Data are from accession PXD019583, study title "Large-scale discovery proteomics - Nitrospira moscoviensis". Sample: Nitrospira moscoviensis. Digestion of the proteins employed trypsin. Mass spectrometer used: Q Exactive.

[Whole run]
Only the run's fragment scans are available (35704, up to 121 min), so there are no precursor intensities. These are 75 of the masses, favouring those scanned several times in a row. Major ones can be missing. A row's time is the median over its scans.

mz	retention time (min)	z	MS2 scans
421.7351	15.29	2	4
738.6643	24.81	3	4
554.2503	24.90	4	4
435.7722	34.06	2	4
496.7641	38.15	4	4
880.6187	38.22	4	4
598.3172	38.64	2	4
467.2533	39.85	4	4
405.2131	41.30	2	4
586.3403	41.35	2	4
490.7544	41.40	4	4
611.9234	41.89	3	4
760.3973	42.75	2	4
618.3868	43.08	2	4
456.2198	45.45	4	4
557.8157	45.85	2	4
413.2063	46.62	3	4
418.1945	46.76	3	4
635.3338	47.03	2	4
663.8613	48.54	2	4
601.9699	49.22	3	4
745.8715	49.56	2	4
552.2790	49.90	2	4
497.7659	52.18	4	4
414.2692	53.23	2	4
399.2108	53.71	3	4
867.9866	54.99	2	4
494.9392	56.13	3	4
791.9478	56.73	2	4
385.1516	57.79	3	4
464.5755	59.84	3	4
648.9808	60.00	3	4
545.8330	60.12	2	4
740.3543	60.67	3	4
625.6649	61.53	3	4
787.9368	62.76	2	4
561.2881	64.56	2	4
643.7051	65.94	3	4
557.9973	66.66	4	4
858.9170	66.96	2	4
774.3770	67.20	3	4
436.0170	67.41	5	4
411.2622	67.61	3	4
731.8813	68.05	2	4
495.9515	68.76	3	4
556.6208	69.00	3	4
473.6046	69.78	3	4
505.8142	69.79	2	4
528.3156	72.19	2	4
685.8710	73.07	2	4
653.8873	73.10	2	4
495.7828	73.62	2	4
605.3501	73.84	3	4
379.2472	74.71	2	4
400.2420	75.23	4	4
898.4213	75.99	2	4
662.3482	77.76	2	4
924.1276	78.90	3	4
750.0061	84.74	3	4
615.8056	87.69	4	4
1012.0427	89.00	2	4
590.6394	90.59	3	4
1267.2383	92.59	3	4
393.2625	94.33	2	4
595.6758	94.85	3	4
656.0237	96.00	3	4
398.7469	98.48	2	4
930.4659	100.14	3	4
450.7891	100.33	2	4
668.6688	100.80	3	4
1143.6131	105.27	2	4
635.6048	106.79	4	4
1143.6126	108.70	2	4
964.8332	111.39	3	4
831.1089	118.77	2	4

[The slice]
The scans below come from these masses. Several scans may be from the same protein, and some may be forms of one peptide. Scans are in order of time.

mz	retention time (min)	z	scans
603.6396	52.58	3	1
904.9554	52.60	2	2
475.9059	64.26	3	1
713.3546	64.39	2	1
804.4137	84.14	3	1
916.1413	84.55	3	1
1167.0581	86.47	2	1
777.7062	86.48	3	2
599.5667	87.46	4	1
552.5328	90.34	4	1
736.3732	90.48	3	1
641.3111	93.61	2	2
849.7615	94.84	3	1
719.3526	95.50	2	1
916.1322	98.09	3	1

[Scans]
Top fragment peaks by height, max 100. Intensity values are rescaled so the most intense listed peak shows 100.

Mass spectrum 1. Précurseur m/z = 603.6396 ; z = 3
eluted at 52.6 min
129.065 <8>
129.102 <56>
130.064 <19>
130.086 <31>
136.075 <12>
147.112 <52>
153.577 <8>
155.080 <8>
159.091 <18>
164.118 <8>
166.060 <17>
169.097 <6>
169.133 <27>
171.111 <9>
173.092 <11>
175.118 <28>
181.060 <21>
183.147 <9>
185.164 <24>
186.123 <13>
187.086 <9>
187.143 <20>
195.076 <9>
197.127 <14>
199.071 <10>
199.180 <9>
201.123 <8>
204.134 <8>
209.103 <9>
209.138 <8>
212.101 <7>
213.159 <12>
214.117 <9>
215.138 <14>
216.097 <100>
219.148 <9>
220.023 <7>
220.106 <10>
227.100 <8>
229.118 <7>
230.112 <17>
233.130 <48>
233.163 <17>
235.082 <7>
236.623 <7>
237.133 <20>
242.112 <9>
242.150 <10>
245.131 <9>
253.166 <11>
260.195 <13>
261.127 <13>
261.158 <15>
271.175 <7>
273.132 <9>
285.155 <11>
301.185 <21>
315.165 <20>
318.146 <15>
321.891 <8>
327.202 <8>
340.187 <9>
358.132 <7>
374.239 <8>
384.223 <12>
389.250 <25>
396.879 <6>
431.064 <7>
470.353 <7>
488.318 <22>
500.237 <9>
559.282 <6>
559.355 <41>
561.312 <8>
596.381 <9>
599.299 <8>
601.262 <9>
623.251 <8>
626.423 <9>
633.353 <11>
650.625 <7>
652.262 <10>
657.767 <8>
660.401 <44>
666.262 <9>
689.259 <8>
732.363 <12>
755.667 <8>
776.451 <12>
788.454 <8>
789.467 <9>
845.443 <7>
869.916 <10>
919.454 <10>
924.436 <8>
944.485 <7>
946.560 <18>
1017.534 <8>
Ion assignments: {"y(1)": 175.118, "y(3)": 389.250, "y(4)": 488.318, "y(5)": 559.355, "y(6)": 660.401, "y(7)": 788.454, "y(9)": 1017.534, "b(2)": 216.097, "b(3)": 315.165, "y(2)-NH3": 271.175, "y(3)-H2O 2+": 186.123, "b(2)-NH3": 199.071, "internal DNQ": 358.132}
Interpretation: SQVFSTAADNQTAVTIR (very high, 99%)

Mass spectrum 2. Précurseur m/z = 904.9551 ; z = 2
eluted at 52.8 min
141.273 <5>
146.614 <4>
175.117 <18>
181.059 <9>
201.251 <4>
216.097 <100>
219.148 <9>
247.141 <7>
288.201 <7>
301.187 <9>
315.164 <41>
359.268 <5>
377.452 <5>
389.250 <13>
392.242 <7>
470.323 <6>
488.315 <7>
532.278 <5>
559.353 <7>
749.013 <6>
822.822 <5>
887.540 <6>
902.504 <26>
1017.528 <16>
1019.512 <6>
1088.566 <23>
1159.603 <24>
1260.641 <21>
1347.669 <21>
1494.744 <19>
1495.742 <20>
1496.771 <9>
Same neutral mass as scan 1, at another charge and at about the same time. The peaks in common include scan 1's b(2), b(3), y(1), y(3), y(4), y(5) and y(9).
Ion assignments: {"y(1)": 175.117, "y(2)": 288.201, "y(3)": 389.250, "y(4)": 488.315, "y(5)": 559.353, "y(8)": 902.504, "y(9)": 1017.528, "y(10)": 1088.566, "y(11)": 1159.603, "y(12)": 1260.641, "y(13)": 1347.669, "y(14)": 1494.744, "b(2)": 216.097, "b(3)": 315.164, "internal VF-CO": 219.148, "internal VF": 247.141, "y(14) isotope": 1495.742}
Interpretation: SQVFSTAADNQTAVTIR (very high, 99%)

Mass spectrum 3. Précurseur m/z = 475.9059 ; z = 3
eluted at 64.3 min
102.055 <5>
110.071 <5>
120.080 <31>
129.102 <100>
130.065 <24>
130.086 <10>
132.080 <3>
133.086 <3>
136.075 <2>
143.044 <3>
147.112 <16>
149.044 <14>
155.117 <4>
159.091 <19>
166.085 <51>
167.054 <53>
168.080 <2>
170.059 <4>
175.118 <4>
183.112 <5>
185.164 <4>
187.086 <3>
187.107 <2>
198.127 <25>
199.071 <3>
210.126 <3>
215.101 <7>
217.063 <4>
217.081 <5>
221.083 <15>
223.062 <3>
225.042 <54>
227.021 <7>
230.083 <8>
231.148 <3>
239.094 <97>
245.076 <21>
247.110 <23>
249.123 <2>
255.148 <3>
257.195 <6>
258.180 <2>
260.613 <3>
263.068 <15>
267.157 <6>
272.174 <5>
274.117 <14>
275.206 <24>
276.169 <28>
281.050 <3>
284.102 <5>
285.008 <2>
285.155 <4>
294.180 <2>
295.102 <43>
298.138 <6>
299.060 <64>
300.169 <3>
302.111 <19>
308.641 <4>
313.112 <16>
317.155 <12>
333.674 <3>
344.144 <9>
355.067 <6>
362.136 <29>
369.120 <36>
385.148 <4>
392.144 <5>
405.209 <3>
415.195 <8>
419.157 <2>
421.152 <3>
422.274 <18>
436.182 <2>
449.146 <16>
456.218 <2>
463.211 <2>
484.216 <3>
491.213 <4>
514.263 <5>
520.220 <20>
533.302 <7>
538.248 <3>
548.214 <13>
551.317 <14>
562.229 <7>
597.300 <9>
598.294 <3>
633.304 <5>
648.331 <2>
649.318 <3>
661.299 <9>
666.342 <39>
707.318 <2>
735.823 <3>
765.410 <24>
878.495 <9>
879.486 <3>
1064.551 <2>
Ion assignments: {"y(1)": 147.112, "y(2)": 275.206, "y(3)": 422.274, "y(4)": 551.317, "y(5)": 666.342, "y(5) 2+": 333.674, "y(6)": 765.410, "y(7)": 878.495, "b(2)": 247.110, "b(3)": 362.136, "b(4)": 548.214, "b(5)": 661.299, "y(1)-H2O": 129.102, "y(1)-NH3": 130.086, "y(2)-H2O": 257.195, "y(2)-NH3": 258.180, "y(4)-H2O": 533.302, "y(4)-H2O 2+": 267.157, "y(5)-H2O": 648.331, "y(5)-NH3": 649.318, "b(2)-CH4SO": 183.112, "b(3)-CH4SO": 298.138, "b(4)-CH4SO": 484.216, "b(5)-CH4SO": 597.300, "a(4)": 520.220, "a(5)": 633.304, "internal VDE": 344.144, "internal DEF": 392.144, "internal EFK": 405.209, "internal DWL": 415.195, "internal M[Oxidation]DW": 449.146, "internal VDEF": 491.213, "internal DWLV": 514.263, "internal M[Oxidation]DWL": 562.229, "Imm-E": 102.055, "Imm-F": 120.080, "Imm-W": 159.091}
Interpretation: VM[Oxidation]DWLVDEFKK (very high, 99%)

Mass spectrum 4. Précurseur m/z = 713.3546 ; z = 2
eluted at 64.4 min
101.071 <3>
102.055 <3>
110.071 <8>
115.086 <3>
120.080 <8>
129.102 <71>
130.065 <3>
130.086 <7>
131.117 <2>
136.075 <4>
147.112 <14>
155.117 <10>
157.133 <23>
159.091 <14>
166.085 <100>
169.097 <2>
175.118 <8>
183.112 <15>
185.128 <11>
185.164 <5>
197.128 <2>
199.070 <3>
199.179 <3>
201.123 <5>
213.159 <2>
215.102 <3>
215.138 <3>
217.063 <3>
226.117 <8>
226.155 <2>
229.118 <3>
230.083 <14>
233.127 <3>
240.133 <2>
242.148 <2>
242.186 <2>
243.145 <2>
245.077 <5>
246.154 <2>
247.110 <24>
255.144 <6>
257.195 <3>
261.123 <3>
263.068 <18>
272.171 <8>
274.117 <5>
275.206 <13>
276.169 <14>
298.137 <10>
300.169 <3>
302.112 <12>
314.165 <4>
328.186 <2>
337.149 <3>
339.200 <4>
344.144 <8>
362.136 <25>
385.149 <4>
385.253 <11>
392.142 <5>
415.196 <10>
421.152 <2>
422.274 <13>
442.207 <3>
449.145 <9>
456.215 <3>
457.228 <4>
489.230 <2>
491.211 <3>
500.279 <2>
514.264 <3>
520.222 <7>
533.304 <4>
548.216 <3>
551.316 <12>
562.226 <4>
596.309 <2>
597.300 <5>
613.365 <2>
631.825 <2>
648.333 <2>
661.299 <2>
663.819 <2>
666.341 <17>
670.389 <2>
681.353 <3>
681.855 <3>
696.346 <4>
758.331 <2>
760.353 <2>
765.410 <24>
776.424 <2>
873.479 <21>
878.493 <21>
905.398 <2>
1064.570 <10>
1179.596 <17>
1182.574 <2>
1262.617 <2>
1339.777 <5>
The same neutral mass as scan 3, at another charge and at about the same time. The peaks in common include scan 3's b(5), y(1), y(2), y(3), y(4), y(5), y(6) and y(7).
Ion assignments: {"y(1)": 147.112, "y(2)": 275.206, "y(3)": 422.274, "y(4)": 551.316, "y(5)": 666.341, "y(6)": 765.410, "y(7)": 878.493, "y(8)": 1064.570, "y(9)": 1179.596, "y(10) 2+": 663.819, "b(2)": 247.110, "b(3)": 362.136, "b(4)": 548.216, "b(5)": 661.299, "y(1)-H2O": 129.102, "y(1)-NH3": 130.086, "y(2)-H2O": 257.195, "y(4)-H2O": 533.304, "y(5)-H2O": 648.333, "y(10)-CH4SO 2+": 631.825, "b(2)-CH4SO": 183.112, "b(3)-CH4SO": 298.137, "b(5)-CH4SO": 597.300, "a(4)": 520.222, "prec-CH4SO 2+": 681.353, "internal LVD": 328.186, "internal VDE": 344.144, "internal DEF": 392.142, "internal DWL": 415.196, "internal M[Oxidation]DW": 449.145, "internal LVDE": 457.228, "internal VDEF": 491.211, "internal DWLV": 514.264, "internal M[Oxidation]DWL": 562.226, "Imm-E": 102.055, "Imm-F": 120.080, "Imm-W": 159.091, "prec-CH4SO 2+ isotope": 681.855}
Interpretation: VM[Oxidation]DWLVDEFKK (very high, 99%)

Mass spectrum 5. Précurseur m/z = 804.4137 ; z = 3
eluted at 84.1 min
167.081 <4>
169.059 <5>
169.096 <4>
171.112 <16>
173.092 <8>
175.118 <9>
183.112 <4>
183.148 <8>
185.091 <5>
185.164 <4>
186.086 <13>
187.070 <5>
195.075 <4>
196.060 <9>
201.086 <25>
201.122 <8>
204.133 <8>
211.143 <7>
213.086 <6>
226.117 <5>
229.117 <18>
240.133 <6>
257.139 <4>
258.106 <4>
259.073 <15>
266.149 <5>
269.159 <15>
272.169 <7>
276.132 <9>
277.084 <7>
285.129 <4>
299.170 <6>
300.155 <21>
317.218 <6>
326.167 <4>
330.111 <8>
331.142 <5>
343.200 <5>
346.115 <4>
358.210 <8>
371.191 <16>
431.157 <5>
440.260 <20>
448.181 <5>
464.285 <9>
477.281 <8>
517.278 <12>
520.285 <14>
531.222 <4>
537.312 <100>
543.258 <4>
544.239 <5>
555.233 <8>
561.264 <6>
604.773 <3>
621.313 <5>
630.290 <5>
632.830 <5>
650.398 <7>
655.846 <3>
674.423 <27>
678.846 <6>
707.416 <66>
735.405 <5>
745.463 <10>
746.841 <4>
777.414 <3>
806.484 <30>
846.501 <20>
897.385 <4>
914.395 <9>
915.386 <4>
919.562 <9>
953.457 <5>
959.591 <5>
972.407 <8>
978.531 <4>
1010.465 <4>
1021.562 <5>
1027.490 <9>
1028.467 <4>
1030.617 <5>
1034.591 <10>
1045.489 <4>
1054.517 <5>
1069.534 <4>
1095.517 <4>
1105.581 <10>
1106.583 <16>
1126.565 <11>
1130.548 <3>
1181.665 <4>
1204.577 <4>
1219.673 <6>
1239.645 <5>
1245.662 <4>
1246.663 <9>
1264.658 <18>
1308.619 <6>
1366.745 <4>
Ion assignments: {"y(1)": 175.118, "y(2)": 272.169, "y(4)": 440.260, "y(5)": 537.312, "y(5) 2+": 269.159, "y(6)": 650.398, "y(7)": 707.416, "y(8)": 806.484, "y(9)": 919.562, "y(10)": 1034.591, "y(11)": 1181.665, "y(13)": 1366.745, "b(2)": 277.084, "b(9)": 1045.489, "b(13) 2+": 746.841, "y(5)-NH3": 520.285, "b(2)-CH4SO": 213.086, "b(2)-H2O": 259.073, "b(3)-H2O": 330.111, "b(8)-H2O": 914.395, "b(8)-NH3": 915.386, "b(9)-H2O": 1027.490, "b(9)-NH3": 1028.467, "internal PPA": 266.149, "internal LGQ": 299.170, "internal GQFD": 448.181}
Interpretation: EM[Oxidation]ANDNKLLGQFDLVGIPPAPR (very high, 99%)

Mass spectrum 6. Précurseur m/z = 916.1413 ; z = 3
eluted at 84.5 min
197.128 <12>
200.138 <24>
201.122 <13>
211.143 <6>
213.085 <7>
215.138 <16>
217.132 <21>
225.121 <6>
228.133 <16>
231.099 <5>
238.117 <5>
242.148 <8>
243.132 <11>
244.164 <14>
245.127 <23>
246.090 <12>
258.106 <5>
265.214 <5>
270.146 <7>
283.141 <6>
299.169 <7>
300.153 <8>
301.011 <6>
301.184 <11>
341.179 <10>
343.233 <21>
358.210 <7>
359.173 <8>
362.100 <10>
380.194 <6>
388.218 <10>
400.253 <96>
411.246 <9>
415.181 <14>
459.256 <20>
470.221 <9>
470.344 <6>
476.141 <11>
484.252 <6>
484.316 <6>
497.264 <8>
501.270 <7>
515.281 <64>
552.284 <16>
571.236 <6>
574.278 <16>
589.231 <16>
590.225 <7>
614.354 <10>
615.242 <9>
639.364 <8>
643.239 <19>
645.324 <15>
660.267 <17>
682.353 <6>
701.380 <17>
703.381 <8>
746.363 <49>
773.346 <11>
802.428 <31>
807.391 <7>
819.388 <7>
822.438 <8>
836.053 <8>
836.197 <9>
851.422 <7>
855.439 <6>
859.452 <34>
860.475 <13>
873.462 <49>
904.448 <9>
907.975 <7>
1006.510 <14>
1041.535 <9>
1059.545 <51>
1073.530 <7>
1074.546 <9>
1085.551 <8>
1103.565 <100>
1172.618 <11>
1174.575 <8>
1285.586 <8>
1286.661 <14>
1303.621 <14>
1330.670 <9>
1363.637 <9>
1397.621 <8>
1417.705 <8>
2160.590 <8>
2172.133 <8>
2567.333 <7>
Ion assignments: {"y(2)": 244.164, "y(3)": 301.184, "y(4)": 388.218, "y(5)": 459.256, "y(6)": 574.278, "y(7)": 645.324, "y(8)": 746.363, "y(9)": 859.452, "y(10)": 1006.510, "y(11)": 1103.565, "y(11) 2+": 552.284, "y(13)": 1330.670, "b(2)": 200.138, "b(10)": 1073.530, "b(11)": 1174.575, "b(12)": 1303.621, "b(15) 2+": 822.438, "y(11)-H2O": 1085.551, "internal ADA": 258.106, "internal LPF": 358.210}
Interpretation: AKIELSSSQETEINLPFITADASGPK (very high, 99%)

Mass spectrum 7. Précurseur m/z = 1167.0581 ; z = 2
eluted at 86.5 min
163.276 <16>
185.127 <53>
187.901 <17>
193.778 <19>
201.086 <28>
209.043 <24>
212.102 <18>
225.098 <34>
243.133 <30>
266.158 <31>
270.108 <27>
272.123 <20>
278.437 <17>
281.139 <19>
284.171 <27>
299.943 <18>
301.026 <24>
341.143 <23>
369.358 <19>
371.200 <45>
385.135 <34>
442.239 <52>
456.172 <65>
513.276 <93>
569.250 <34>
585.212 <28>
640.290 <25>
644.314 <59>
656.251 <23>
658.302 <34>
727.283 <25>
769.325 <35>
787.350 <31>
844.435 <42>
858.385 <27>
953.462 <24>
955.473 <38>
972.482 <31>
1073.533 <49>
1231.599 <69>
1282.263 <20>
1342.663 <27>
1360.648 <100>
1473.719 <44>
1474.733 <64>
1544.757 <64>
Ion assignments: {"y(2)": 284.171, "y(3)": 371.200, "y(4)": 442.239, "y(5)": 513.276, "y(6)": 644.314, "y(8)": 844.435, "y(9)": 972.482, "y(10)": 1073.533, "y(12)": 1231.599, "y(13)": 1360.648, "y(14)": 1473.719, "y(15)": 1544.757, "b(2)": 185.127, "b(7)": 658.302, "b(8)": 787.350, "b(9)": 858.385, "y(2)-H2O": 266.158, "y(9)-NH3": 955.473, "y(13)-H2O": 1342.663, "b(6)-H2O": 569.250, "b(7)-H2O": 640.290, "b(8)-H2O": 769.325, "b(10)-H2O": 953.462, "internal AE": 201.086, "internal SH": 225.098, "internal LE": 243.133, "internal AEA": 272.123, "y(14) isotope": 1474.733}
Interpretation: ALEGTDAEAIESATQSLMAASHK selected as M+2 (very high, 99%)

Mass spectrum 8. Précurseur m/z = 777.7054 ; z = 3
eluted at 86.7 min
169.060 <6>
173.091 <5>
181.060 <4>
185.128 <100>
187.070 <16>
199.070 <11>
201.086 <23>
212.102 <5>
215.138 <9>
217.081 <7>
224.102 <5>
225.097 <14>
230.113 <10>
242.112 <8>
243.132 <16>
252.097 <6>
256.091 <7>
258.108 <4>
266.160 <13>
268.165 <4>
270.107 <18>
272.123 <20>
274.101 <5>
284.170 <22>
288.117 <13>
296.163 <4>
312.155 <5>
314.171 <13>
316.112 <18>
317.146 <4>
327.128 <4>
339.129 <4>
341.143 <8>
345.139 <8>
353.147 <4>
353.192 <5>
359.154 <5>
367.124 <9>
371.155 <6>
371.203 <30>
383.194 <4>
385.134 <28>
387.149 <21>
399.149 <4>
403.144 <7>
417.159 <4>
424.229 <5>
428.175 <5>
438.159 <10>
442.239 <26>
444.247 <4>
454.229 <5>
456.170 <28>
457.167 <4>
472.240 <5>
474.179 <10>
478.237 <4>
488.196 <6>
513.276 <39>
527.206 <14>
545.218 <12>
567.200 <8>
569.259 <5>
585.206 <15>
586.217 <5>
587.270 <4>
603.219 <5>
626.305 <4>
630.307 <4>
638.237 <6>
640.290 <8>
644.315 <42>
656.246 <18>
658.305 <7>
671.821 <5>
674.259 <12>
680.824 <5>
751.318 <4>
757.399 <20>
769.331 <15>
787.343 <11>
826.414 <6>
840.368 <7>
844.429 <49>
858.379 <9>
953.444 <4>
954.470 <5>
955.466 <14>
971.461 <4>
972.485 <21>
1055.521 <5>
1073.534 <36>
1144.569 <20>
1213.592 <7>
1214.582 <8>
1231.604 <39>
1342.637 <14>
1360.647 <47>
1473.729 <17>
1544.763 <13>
Ion assignments: {"y(2)": 284.170, "y(3)": 371.203, "y(4)": 442.239, "y(5)": 513.276, "y(6)": 644.315, "y(7)": 757.399, "y(8)": 844.429, "y(9)": 972.485, "y(10)": 1073.534, "y(11)": 1144.569, "y(12)": 1231.604, "y(13)": 1360.647, "y(13) 2+": 680.824, "y(14)": 1473.729, "y(15)": 1544.763, "b(2)": 185.128, "b(3)": 314.171, "b(5)": 472.240, "b(6)": 587.270, "b(7)": 658.305, "b(8)": 787.343, "b(9)": 858.379, "b(10)": 971.461, "y(2)-H2O": 266.160, "y(3)-H2O": 353.192, "y(4)-H2O": 424.229, "y(6)-H2O": 626.305, "y(8)-H2O": 826.414, "y(9)-H2O": 954.470, "y(9)-NH3": 955.466, "y(9)-NH3 2+": 478.237, "y(10)-H2O": 1055.521, "y(12)-H2O": 1213.592, "y(12)-NH3": 1214.582, "y(13)-H2O": 1342.637, "y(13)-H2O 2+": 671.821, "b(3)-H2O": 296.163, "b(5)-H2O": 454.229, "b(6)-H2O": 569.259, "b(7)-H2O": 640.290, "b(8)-H2O": 769.331, "b(9)-H2O": 840.368, "b(10)-H2O": 953.444, "a(7)": 630.307, "internal EG-H2O": 169.060, "internal AT": 173.091, "internal EG": 187.070, "internal TD-H2O": 199.070, "internal AE": 201.086, "internal TQ-H2O": 212.102, "internal LE-CO": 215.138, "internal TD": 217.081, "internal SH": 225.097, "internal TQ": 230.113, "internal LE": 243.132, "internal GTD-H2O": 256.091, "internal EGT-H2O": 270.107, "internal AEA": 272.123, "internal GTD": 274.101, "internal EGT": 288.117, "internal DAE": 316.112, "internal TQS": 317.146, "internal GTDA": 345.139, "internal DAEA": 387.149, "internal EGTD": 403.144, "internal TDAE": 417.159}
Interpretation: ALEGTDAEAIESATQSLMAASHK (very high, 99%)

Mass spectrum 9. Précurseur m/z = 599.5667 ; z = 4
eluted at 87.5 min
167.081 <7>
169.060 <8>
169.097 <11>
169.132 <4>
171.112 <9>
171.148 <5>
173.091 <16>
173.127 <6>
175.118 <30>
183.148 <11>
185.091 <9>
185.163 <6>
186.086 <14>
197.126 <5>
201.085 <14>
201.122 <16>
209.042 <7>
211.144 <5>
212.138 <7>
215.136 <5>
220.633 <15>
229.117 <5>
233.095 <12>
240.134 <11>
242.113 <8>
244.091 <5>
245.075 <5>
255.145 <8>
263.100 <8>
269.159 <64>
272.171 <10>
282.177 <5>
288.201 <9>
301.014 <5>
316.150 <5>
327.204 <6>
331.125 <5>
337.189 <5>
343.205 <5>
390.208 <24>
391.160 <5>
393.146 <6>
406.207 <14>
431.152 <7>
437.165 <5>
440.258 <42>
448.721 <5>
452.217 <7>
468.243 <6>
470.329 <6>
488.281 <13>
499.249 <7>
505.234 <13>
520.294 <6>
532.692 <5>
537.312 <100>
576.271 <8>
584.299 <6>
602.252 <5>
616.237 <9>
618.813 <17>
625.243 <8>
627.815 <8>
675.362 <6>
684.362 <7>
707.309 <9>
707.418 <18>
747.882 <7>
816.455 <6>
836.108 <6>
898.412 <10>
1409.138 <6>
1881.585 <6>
Relative to scan 5, this peptide measures about 15.98 Da lighter. Recurring here: that scan's y(1), y(2), y(4), y(5), y(5) 2+ and y(7).
Ion assignments: {"y(1)": 175.118, "y(2)": 272.171, "y(3)": 343.205, "y(4)": 440.258, "y(4) 2+": 220.633, "y(5)": 537.312, "y(5) 2+": 269.159, "y(7)": 707.418, "y(2)-NH3": 255.145, "y(13)-NH3 2+": 675.362, "b(8)-H2O": 898.412, "a(2)": 233.095, "internal PA": 169.097, "internal LG": 171.112, "internal IP-CO": 183.148, "internal AN": 186.086, "internal DL-CO": 201.122, "internal IP": 211.144, "internal DL": 229.117, "internal FD": 263.100, "internal QFD": 391.160}
Interpretation: EMANDNKLLGQFDLVGIPPAPR (high, 90%)

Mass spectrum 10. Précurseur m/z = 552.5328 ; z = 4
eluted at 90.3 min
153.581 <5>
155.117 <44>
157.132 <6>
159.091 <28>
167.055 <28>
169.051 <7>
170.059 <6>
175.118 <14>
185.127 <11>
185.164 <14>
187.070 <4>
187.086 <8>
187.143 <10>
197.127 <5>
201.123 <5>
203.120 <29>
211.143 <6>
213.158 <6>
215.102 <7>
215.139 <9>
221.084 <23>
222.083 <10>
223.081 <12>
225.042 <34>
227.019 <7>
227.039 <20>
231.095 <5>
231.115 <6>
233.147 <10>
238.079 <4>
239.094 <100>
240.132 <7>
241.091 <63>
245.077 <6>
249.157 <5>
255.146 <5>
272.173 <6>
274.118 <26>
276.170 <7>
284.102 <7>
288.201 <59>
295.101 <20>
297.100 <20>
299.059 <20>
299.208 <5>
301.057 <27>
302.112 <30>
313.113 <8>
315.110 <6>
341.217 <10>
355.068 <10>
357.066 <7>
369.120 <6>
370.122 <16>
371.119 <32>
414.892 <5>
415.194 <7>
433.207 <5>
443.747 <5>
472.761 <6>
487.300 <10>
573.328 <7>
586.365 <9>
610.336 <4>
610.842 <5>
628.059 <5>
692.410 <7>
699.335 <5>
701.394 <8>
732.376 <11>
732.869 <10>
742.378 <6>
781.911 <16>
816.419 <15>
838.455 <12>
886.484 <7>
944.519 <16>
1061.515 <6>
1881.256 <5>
Ion assignments: {"y(1)": 175.118, "y(2)": 288.201, "y(5)": 573.328, "y(6)": 701.394, "y(7)": 816.419, "y(8)": 944.519, "y(8) 2+": 472.761, "y(10) 2+": 610.336, "y(12) 2+": 732.376, "y(13) 2+": 781.911, "y(14) 2+": 838.455, "b(2)": 231.115, "a(2)": 203.120, "internal DWL": 415.194, "Imm-W": 159.091, "y(10) 2+ isotope": 610.842}
Interpretation: VMDWLVDEFKKDQGIDLR (very high, 99%)

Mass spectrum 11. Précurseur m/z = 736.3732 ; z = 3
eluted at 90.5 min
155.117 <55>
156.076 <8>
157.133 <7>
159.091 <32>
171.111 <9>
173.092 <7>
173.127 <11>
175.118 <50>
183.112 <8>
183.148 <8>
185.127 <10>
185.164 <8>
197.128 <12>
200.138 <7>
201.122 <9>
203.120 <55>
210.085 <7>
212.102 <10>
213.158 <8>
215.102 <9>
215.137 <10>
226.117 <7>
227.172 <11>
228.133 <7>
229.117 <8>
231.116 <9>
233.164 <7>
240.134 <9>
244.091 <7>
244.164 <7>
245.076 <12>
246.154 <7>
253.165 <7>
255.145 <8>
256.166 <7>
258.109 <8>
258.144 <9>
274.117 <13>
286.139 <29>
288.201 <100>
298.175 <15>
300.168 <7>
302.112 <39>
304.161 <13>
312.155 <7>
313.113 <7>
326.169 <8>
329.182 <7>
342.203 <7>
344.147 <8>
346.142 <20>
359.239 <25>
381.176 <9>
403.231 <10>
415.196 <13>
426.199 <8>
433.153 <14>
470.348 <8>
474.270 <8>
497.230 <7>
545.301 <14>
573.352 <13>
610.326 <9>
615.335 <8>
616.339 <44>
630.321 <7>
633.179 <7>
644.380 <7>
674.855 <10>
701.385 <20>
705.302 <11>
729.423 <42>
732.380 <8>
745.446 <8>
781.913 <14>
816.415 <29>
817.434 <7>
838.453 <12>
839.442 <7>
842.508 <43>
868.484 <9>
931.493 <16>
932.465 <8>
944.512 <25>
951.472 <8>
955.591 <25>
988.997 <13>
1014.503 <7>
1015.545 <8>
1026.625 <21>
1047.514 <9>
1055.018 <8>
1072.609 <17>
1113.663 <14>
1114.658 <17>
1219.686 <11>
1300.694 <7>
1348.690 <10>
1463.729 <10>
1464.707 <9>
The same neutral mass as scan 10, at another charge and at about the same time. Shared peaks include that scan's y(1), y(2), y(6), y(7), y(8), y(12) 2+, y(13) 2+ and y(14) 2+.
Ion assignments: {"y(1)": 175.118, "y(2)": 288.201, "y(3)": 403.231, "y(6)": 701.385, "y(7)": 816.415, "y(8)": 944.512, "y(9)": 1072.609, "y(10)": 1219.686, "y(11) 2+": 674.855, "y(12)": 1463.729, "y(12) 2+": 732.380, "y(13) 2+": 781.913, "y(14) 2+": 838.453, "y(15) 2+": 931.493, "y(16) 2+": 988.997, "b(2)": 231.116, "b(3)": 346.142, "b(16)-H2O 2+": 951.472, "a(2)": 203.120, "internal GID": 286.139, "internal IDL": 342.203, "internal VDE": 344.147, "internal DWL": 415.196, "internal MDW": 433.153, "Imm-W": 159.091}
Interpretation: VMDWLVDEFKKDQGIDLR (very high, 99%)

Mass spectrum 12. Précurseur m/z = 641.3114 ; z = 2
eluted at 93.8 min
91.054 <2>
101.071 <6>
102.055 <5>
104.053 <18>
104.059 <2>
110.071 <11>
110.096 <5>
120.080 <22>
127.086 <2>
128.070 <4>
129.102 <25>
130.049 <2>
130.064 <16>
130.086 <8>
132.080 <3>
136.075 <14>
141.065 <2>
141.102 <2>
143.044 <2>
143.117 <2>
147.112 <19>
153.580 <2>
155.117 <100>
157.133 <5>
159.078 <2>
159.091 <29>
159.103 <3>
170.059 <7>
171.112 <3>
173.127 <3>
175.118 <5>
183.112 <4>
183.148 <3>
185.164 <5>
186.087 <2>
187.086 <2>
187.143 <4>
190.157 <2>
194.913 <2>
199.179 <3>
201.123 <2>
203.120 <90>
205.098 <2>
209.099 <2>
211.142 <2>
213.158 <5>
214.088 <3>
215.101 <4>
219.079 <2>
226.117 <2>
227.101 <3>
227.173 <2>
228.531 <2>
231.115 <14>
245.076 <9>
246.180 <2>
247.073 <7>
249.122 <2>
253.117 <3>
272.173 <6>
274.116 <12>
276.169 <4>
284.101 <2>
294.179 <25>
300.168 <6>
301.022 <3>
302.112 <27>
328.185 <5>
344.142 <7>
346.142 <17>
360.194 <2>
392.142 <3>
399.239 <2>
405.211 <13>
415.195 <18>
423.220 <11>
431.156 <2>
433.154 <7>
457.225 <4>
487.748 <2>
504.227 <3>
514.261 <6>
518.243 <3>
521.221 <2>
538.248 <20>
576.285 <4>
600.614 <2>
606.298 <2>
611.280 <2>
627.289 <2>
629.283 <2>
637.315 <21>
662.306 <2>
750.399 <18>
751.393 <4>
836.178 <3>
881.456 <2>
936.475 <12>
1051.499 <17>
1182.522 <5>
Compared with scan 11, this peptide measures about 925.49 Da lighter. The peaks in common include that scan's b(2) and b(3). Moved by the same mass: that scan's y(12) to 538.248 (y(4) here).
Ion assignments: {"y(1)": 147.112, "y(2)": 294.179, "y(3)": 423.220, "y(4)": 538.248, "y(5)": 637.315, "y(6)": 750.399, "y(7)": 936.475, "y(8)": 1051.499, "b(2)": 231.115, "b(3)": 346.142, "y(1)-H2O": 129.102, "y(1)-NH3": 130.086, "y(2)-H2O": 276.169, "y(3)-H2O": 405.211, "y(4)-NH3": 521.221, "b(5)-H2O": 627.289, "a(2)": 203.120, "internal LV-CO": 185.164, "internal LV": 213.158, "internal VD": 215.101, "internal MD-CO": 219.079, "internal DE": 245.076, "internal MD": 247.073, "internal WL-CO": 272.173, "internal DW-CO": 274.116, "internal WL": 300.168, "internal DW": 302.112, "internal LVD": 328.185, "internal VDE": 344.142, "internal DEF": 392.142, "internal WLV": 399.239, "internal DWL": 415.195, "internal MDW": 433.154, "internal LVDE": 457.225, "internal DWLV": 514.261, "Imm-E": 102.055, "Imm-M": 104.053, "Imm-F": 120.080, "Imm-W": 159.091}
Interpretation: VMDWLVDEFK (very high, 99%)

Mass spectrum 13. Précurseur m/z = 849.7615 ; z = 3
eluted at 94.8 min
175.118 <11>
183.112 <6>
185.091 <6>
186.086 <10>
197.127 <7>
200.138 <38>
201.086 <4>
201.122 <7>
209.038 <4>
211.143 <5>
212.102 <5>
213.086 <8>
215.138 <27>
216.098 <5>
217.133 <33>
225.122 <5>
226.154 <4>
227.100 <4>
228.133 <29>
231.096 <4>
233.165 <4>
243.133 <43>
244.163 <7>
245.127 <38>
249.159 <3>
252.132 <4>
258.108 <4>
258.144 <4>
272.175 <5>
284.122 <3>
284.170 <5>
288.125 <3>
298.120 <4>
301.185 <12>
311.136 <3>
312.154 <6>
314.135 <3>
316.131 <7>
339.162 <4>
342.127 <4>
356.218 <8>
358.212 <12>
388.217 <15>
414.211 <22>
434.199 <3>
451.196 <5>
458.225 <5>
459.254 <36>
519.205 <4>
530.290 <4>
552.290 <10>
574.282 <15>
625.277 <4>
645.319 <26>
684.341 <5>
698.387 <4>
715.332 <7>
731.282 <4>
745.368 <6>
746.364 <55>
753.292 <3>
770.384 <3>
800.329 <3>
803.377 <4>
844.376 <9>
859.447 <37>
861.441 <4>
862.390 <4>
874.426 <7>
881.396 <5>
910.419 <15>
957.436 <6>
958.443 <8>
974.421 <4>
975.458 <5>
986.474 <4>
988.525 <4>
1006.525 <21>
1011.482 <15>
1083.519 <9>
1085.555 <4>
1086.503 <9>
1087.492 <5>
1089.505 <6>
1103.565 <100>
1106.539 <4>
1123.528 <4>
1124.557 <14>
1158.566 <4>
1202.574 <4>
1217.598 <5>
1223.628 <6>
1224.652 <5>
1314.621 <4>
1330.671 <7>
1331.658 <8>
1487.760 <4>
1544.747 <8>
Relative to scan 6, this peptide measures about 199.14 Da lighter. Recurring here: that scan's y(5), y(6), y(7), y(8), y(9), y(10), y(11) and y(11) 2+. Moved by the same mass: scan 6's b(11) to 975.458 (b(9) here).
Ion assignments: {"y(2)": 244.163, "y(3)": 301.185, "y(4)": 388.217, "y(5)": 459.254, "y(6)": 574.282, "y(7)": 645.319, "y(8)": 746.364, "y(9)": 859.447, "y(10)": 1006.525, "y(11)": 1103.565, "y(11) 2+": 552.290, "b(2)": 243.133, "b(3)": 356.218, "b(5)": 530.290, "b(7)": 745.368, "b(8)": 874.426, "b(9)": 975.458, "b(11)": 1217.598, "y(2)-H2O": 226.154, "y(11)-H2O": 1085.555, "b(2)-H2O": 225.122, "b(9)-H2O": 957.436, "b(9)-NH3": 958.443, "b(10)-H2O": 1086.503, "b(10)-NH3": 1087.492, "b(12)-NH3": 1314.621, "a(2)": 215.138, "internal LS-H2O": 183.112, "internal LS": 201.122, "internal LP": 211.143, "internal ET-H2O": 213.086, "internal SQ": 216.098, "internal PF-CO": 217.133, "internal ET": 231.096, "internal PF": 245.127, "internal QE": 258.108, "internal LPF": 358.212, "internal TEIN": 458.225}
Interpretation: IELSSSQETEINLPFITADASGPK (very high, 99%)
Another precursor seems to contribute: NIWIPSMYGTYVITPEHLSGDR, charge 3, m/z 850.42; its peaks: y(1) 175.118, b(2) 228.133, b(3) 414.211, y(4) 434.199, y(6) 684.341, y(9) 1011.482, y(10) 1124.557, y(11) 1223.628

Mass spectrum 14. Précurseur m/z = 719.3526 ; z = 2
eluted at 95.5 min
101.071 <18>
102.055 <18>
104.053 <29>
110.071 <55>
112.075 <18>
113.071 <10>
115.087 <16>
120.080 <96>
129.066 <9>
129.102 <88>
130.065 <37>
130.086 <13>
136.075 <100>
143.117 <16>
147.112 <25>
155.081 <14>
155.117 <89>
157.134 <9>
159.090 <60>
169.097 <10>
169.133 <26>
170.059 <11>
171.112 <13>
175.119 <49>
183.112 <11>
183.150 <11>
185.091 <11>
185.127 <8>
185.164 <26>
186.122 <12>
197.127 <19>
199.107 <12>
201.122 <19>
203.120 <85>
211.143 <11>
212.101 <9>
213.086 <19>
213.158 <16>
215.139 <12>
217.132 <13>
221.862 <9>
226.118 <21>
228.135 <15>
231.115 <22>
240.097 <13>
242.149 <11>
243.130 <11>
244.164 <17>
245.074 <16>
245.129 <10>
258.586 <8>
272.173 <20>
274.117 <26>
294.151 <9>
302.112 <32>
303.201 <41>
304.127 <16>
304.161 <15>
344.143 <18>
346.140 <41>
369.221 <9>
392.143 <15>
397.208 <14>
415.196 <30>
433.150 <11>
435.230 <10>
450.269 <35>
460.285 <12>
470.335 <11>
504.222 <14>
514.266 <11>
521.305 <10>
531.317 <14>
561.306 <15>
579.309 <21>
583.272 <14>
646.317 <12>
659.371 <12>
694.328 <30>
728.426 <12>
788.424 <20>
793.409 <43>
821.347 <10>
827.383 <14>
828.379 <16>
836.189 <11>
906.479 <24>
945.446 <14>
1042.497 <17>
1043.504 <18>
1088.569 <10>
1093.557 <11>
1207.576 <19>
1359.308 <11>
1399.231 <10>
Compared with scan 12, this peptide measures about 156.08 Da heavier. The peaks in common include that scan's b(2), b(3) and y(1). Shifted by that mass: scan 12's y(2) to 450.269 (y(3) here), y(3) to 579.309 (y(4) here), y(4) to 694.328 (y(5) here), y(5) to 793.409 (y(6) here), y(6) to 906.479 (y(7) here).
Ion assignments: {"y(1)": 147.112, "y(2)": 303.201, "y(3)": 450.269, "y(4)": 579.309, "y(5)": 694.328, "y(6)": 793.409, "y(6) 2+": 397.208, "y(7)": 906.479, "y(9)": 1207.576, "b(2)": 231.115, "b(3)": 346.140, "b(10) 2+": 646.317, "y(1)-H2O": 129.102, "y(1)-NH3": 130.086, "y(4)-H2O": 561.306, "a(2)": 203.120, "internal VDE": 344.143, "internal DEF": 392.143, "internal DWL": 415.196, "internal MDW": 433.150, "internal DWLV": 514.266, "Imm-E": 102.055, "Imm-M": 104.053, "Imm-F": 120.080, "Imm-W": 159.090}
Interpretation: VMDWLVDEFK[Formyl]K (high, 90%)

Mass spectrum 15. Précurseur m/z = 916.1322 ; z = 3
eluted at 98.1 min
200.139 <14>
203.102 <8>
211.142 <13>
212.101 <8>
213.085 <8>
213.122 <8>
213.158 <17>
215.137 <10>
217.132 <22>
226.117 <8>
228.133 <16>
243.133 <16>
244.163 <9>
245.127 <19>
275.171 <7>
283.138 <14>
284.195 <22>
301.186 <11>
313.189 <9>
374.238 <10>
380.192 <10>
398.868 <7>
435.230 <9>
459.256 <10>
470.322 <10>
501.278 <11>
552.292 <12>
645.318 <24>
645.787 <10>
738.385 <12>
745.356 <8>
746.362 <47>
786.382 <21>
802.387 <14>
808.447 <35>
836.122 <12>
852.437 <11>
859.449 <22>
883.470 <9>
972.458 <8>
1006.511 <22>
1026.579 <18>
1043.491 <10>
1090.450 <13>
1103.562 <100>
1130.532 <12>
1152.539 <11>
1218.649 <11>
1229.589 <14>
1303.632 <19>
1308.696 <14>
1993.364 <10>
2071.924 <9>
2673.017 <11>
Same precursor as scan 6, but 14 min later. The peaks in common include scan 6's y(3), y(5), y(7), y(8), y(9), y(10), y(11) and y(11) 2+.
Ion assignments: {"y(2)": 244.163, "y(3)": 301.186, "y(5)": 459.256, "y(7)": 645.318, "y(8)": 746.362, "y(9)": 859.449, "y(10)": 1006.511, "y(11)": 1103.562, "y(11) 2+": 552.292, "b(2)": 200.139, "b(12)": 1303.632, "b(4)-NH3 2+": 213.122}
Interpretation: AKIELSSSQETEINLPFITADASGPK (high, 90%)

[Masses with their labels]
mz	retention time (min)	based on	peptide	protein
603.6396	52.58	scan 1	SQVFSTAADNQTAVTIR	dnaK
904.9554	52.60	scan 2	SQVFSTAADNQTAVTIR	dnaK
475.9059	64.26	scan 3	VM[Oxidation]DWLVDEFKK	dnaK
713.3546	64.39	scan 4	VM[Oxidation]DWLVDEFKK	dnaK
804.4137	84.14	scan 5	EM[Oxidation]ANDNKLLGQFDLVGIPPAPR	dnaK
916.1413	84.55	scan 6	AKIELSSSQETEINLPFITADASGPK	dnaK
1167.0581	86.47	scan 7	ALEGTDAEAIESATQSLMAASHK selected as M+2	dnaK
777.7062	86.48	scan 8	ALEGTDAEAIESATQSLMAASHK	dnaK
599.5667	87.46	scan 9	EMANDNKLLGQFDLVGIPPAPR	dnaK
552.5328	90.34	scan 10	VMDWLVDEFKKDQGIDLR	dnaK
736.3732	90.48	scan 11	VMDWLVDEFKKDQGIDLR	dnaK
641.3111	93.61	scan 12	VMDWLVDEFK	dnaK
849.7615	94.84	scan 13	IELSSSQETEINLPFITADASGPK	dnaK
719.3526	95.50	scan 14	VMDWLVDEFK[Formyl]K	dnaK
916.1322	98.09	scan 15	AKIELSSSQETEINLPFITADASGPK	dnaK

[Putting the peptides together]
- Scans 1, 2, 3, 4, 5, 6, 7, 8, 9, 10, 11, 12, 13, 14 and 15: 8 peptides of Chaperone protein DnaK (dnaK, A0A0K2GDF1). These scans cover residues 231-248, 264-289, 418-434, 441-462 and 570-592 of its 639 residues.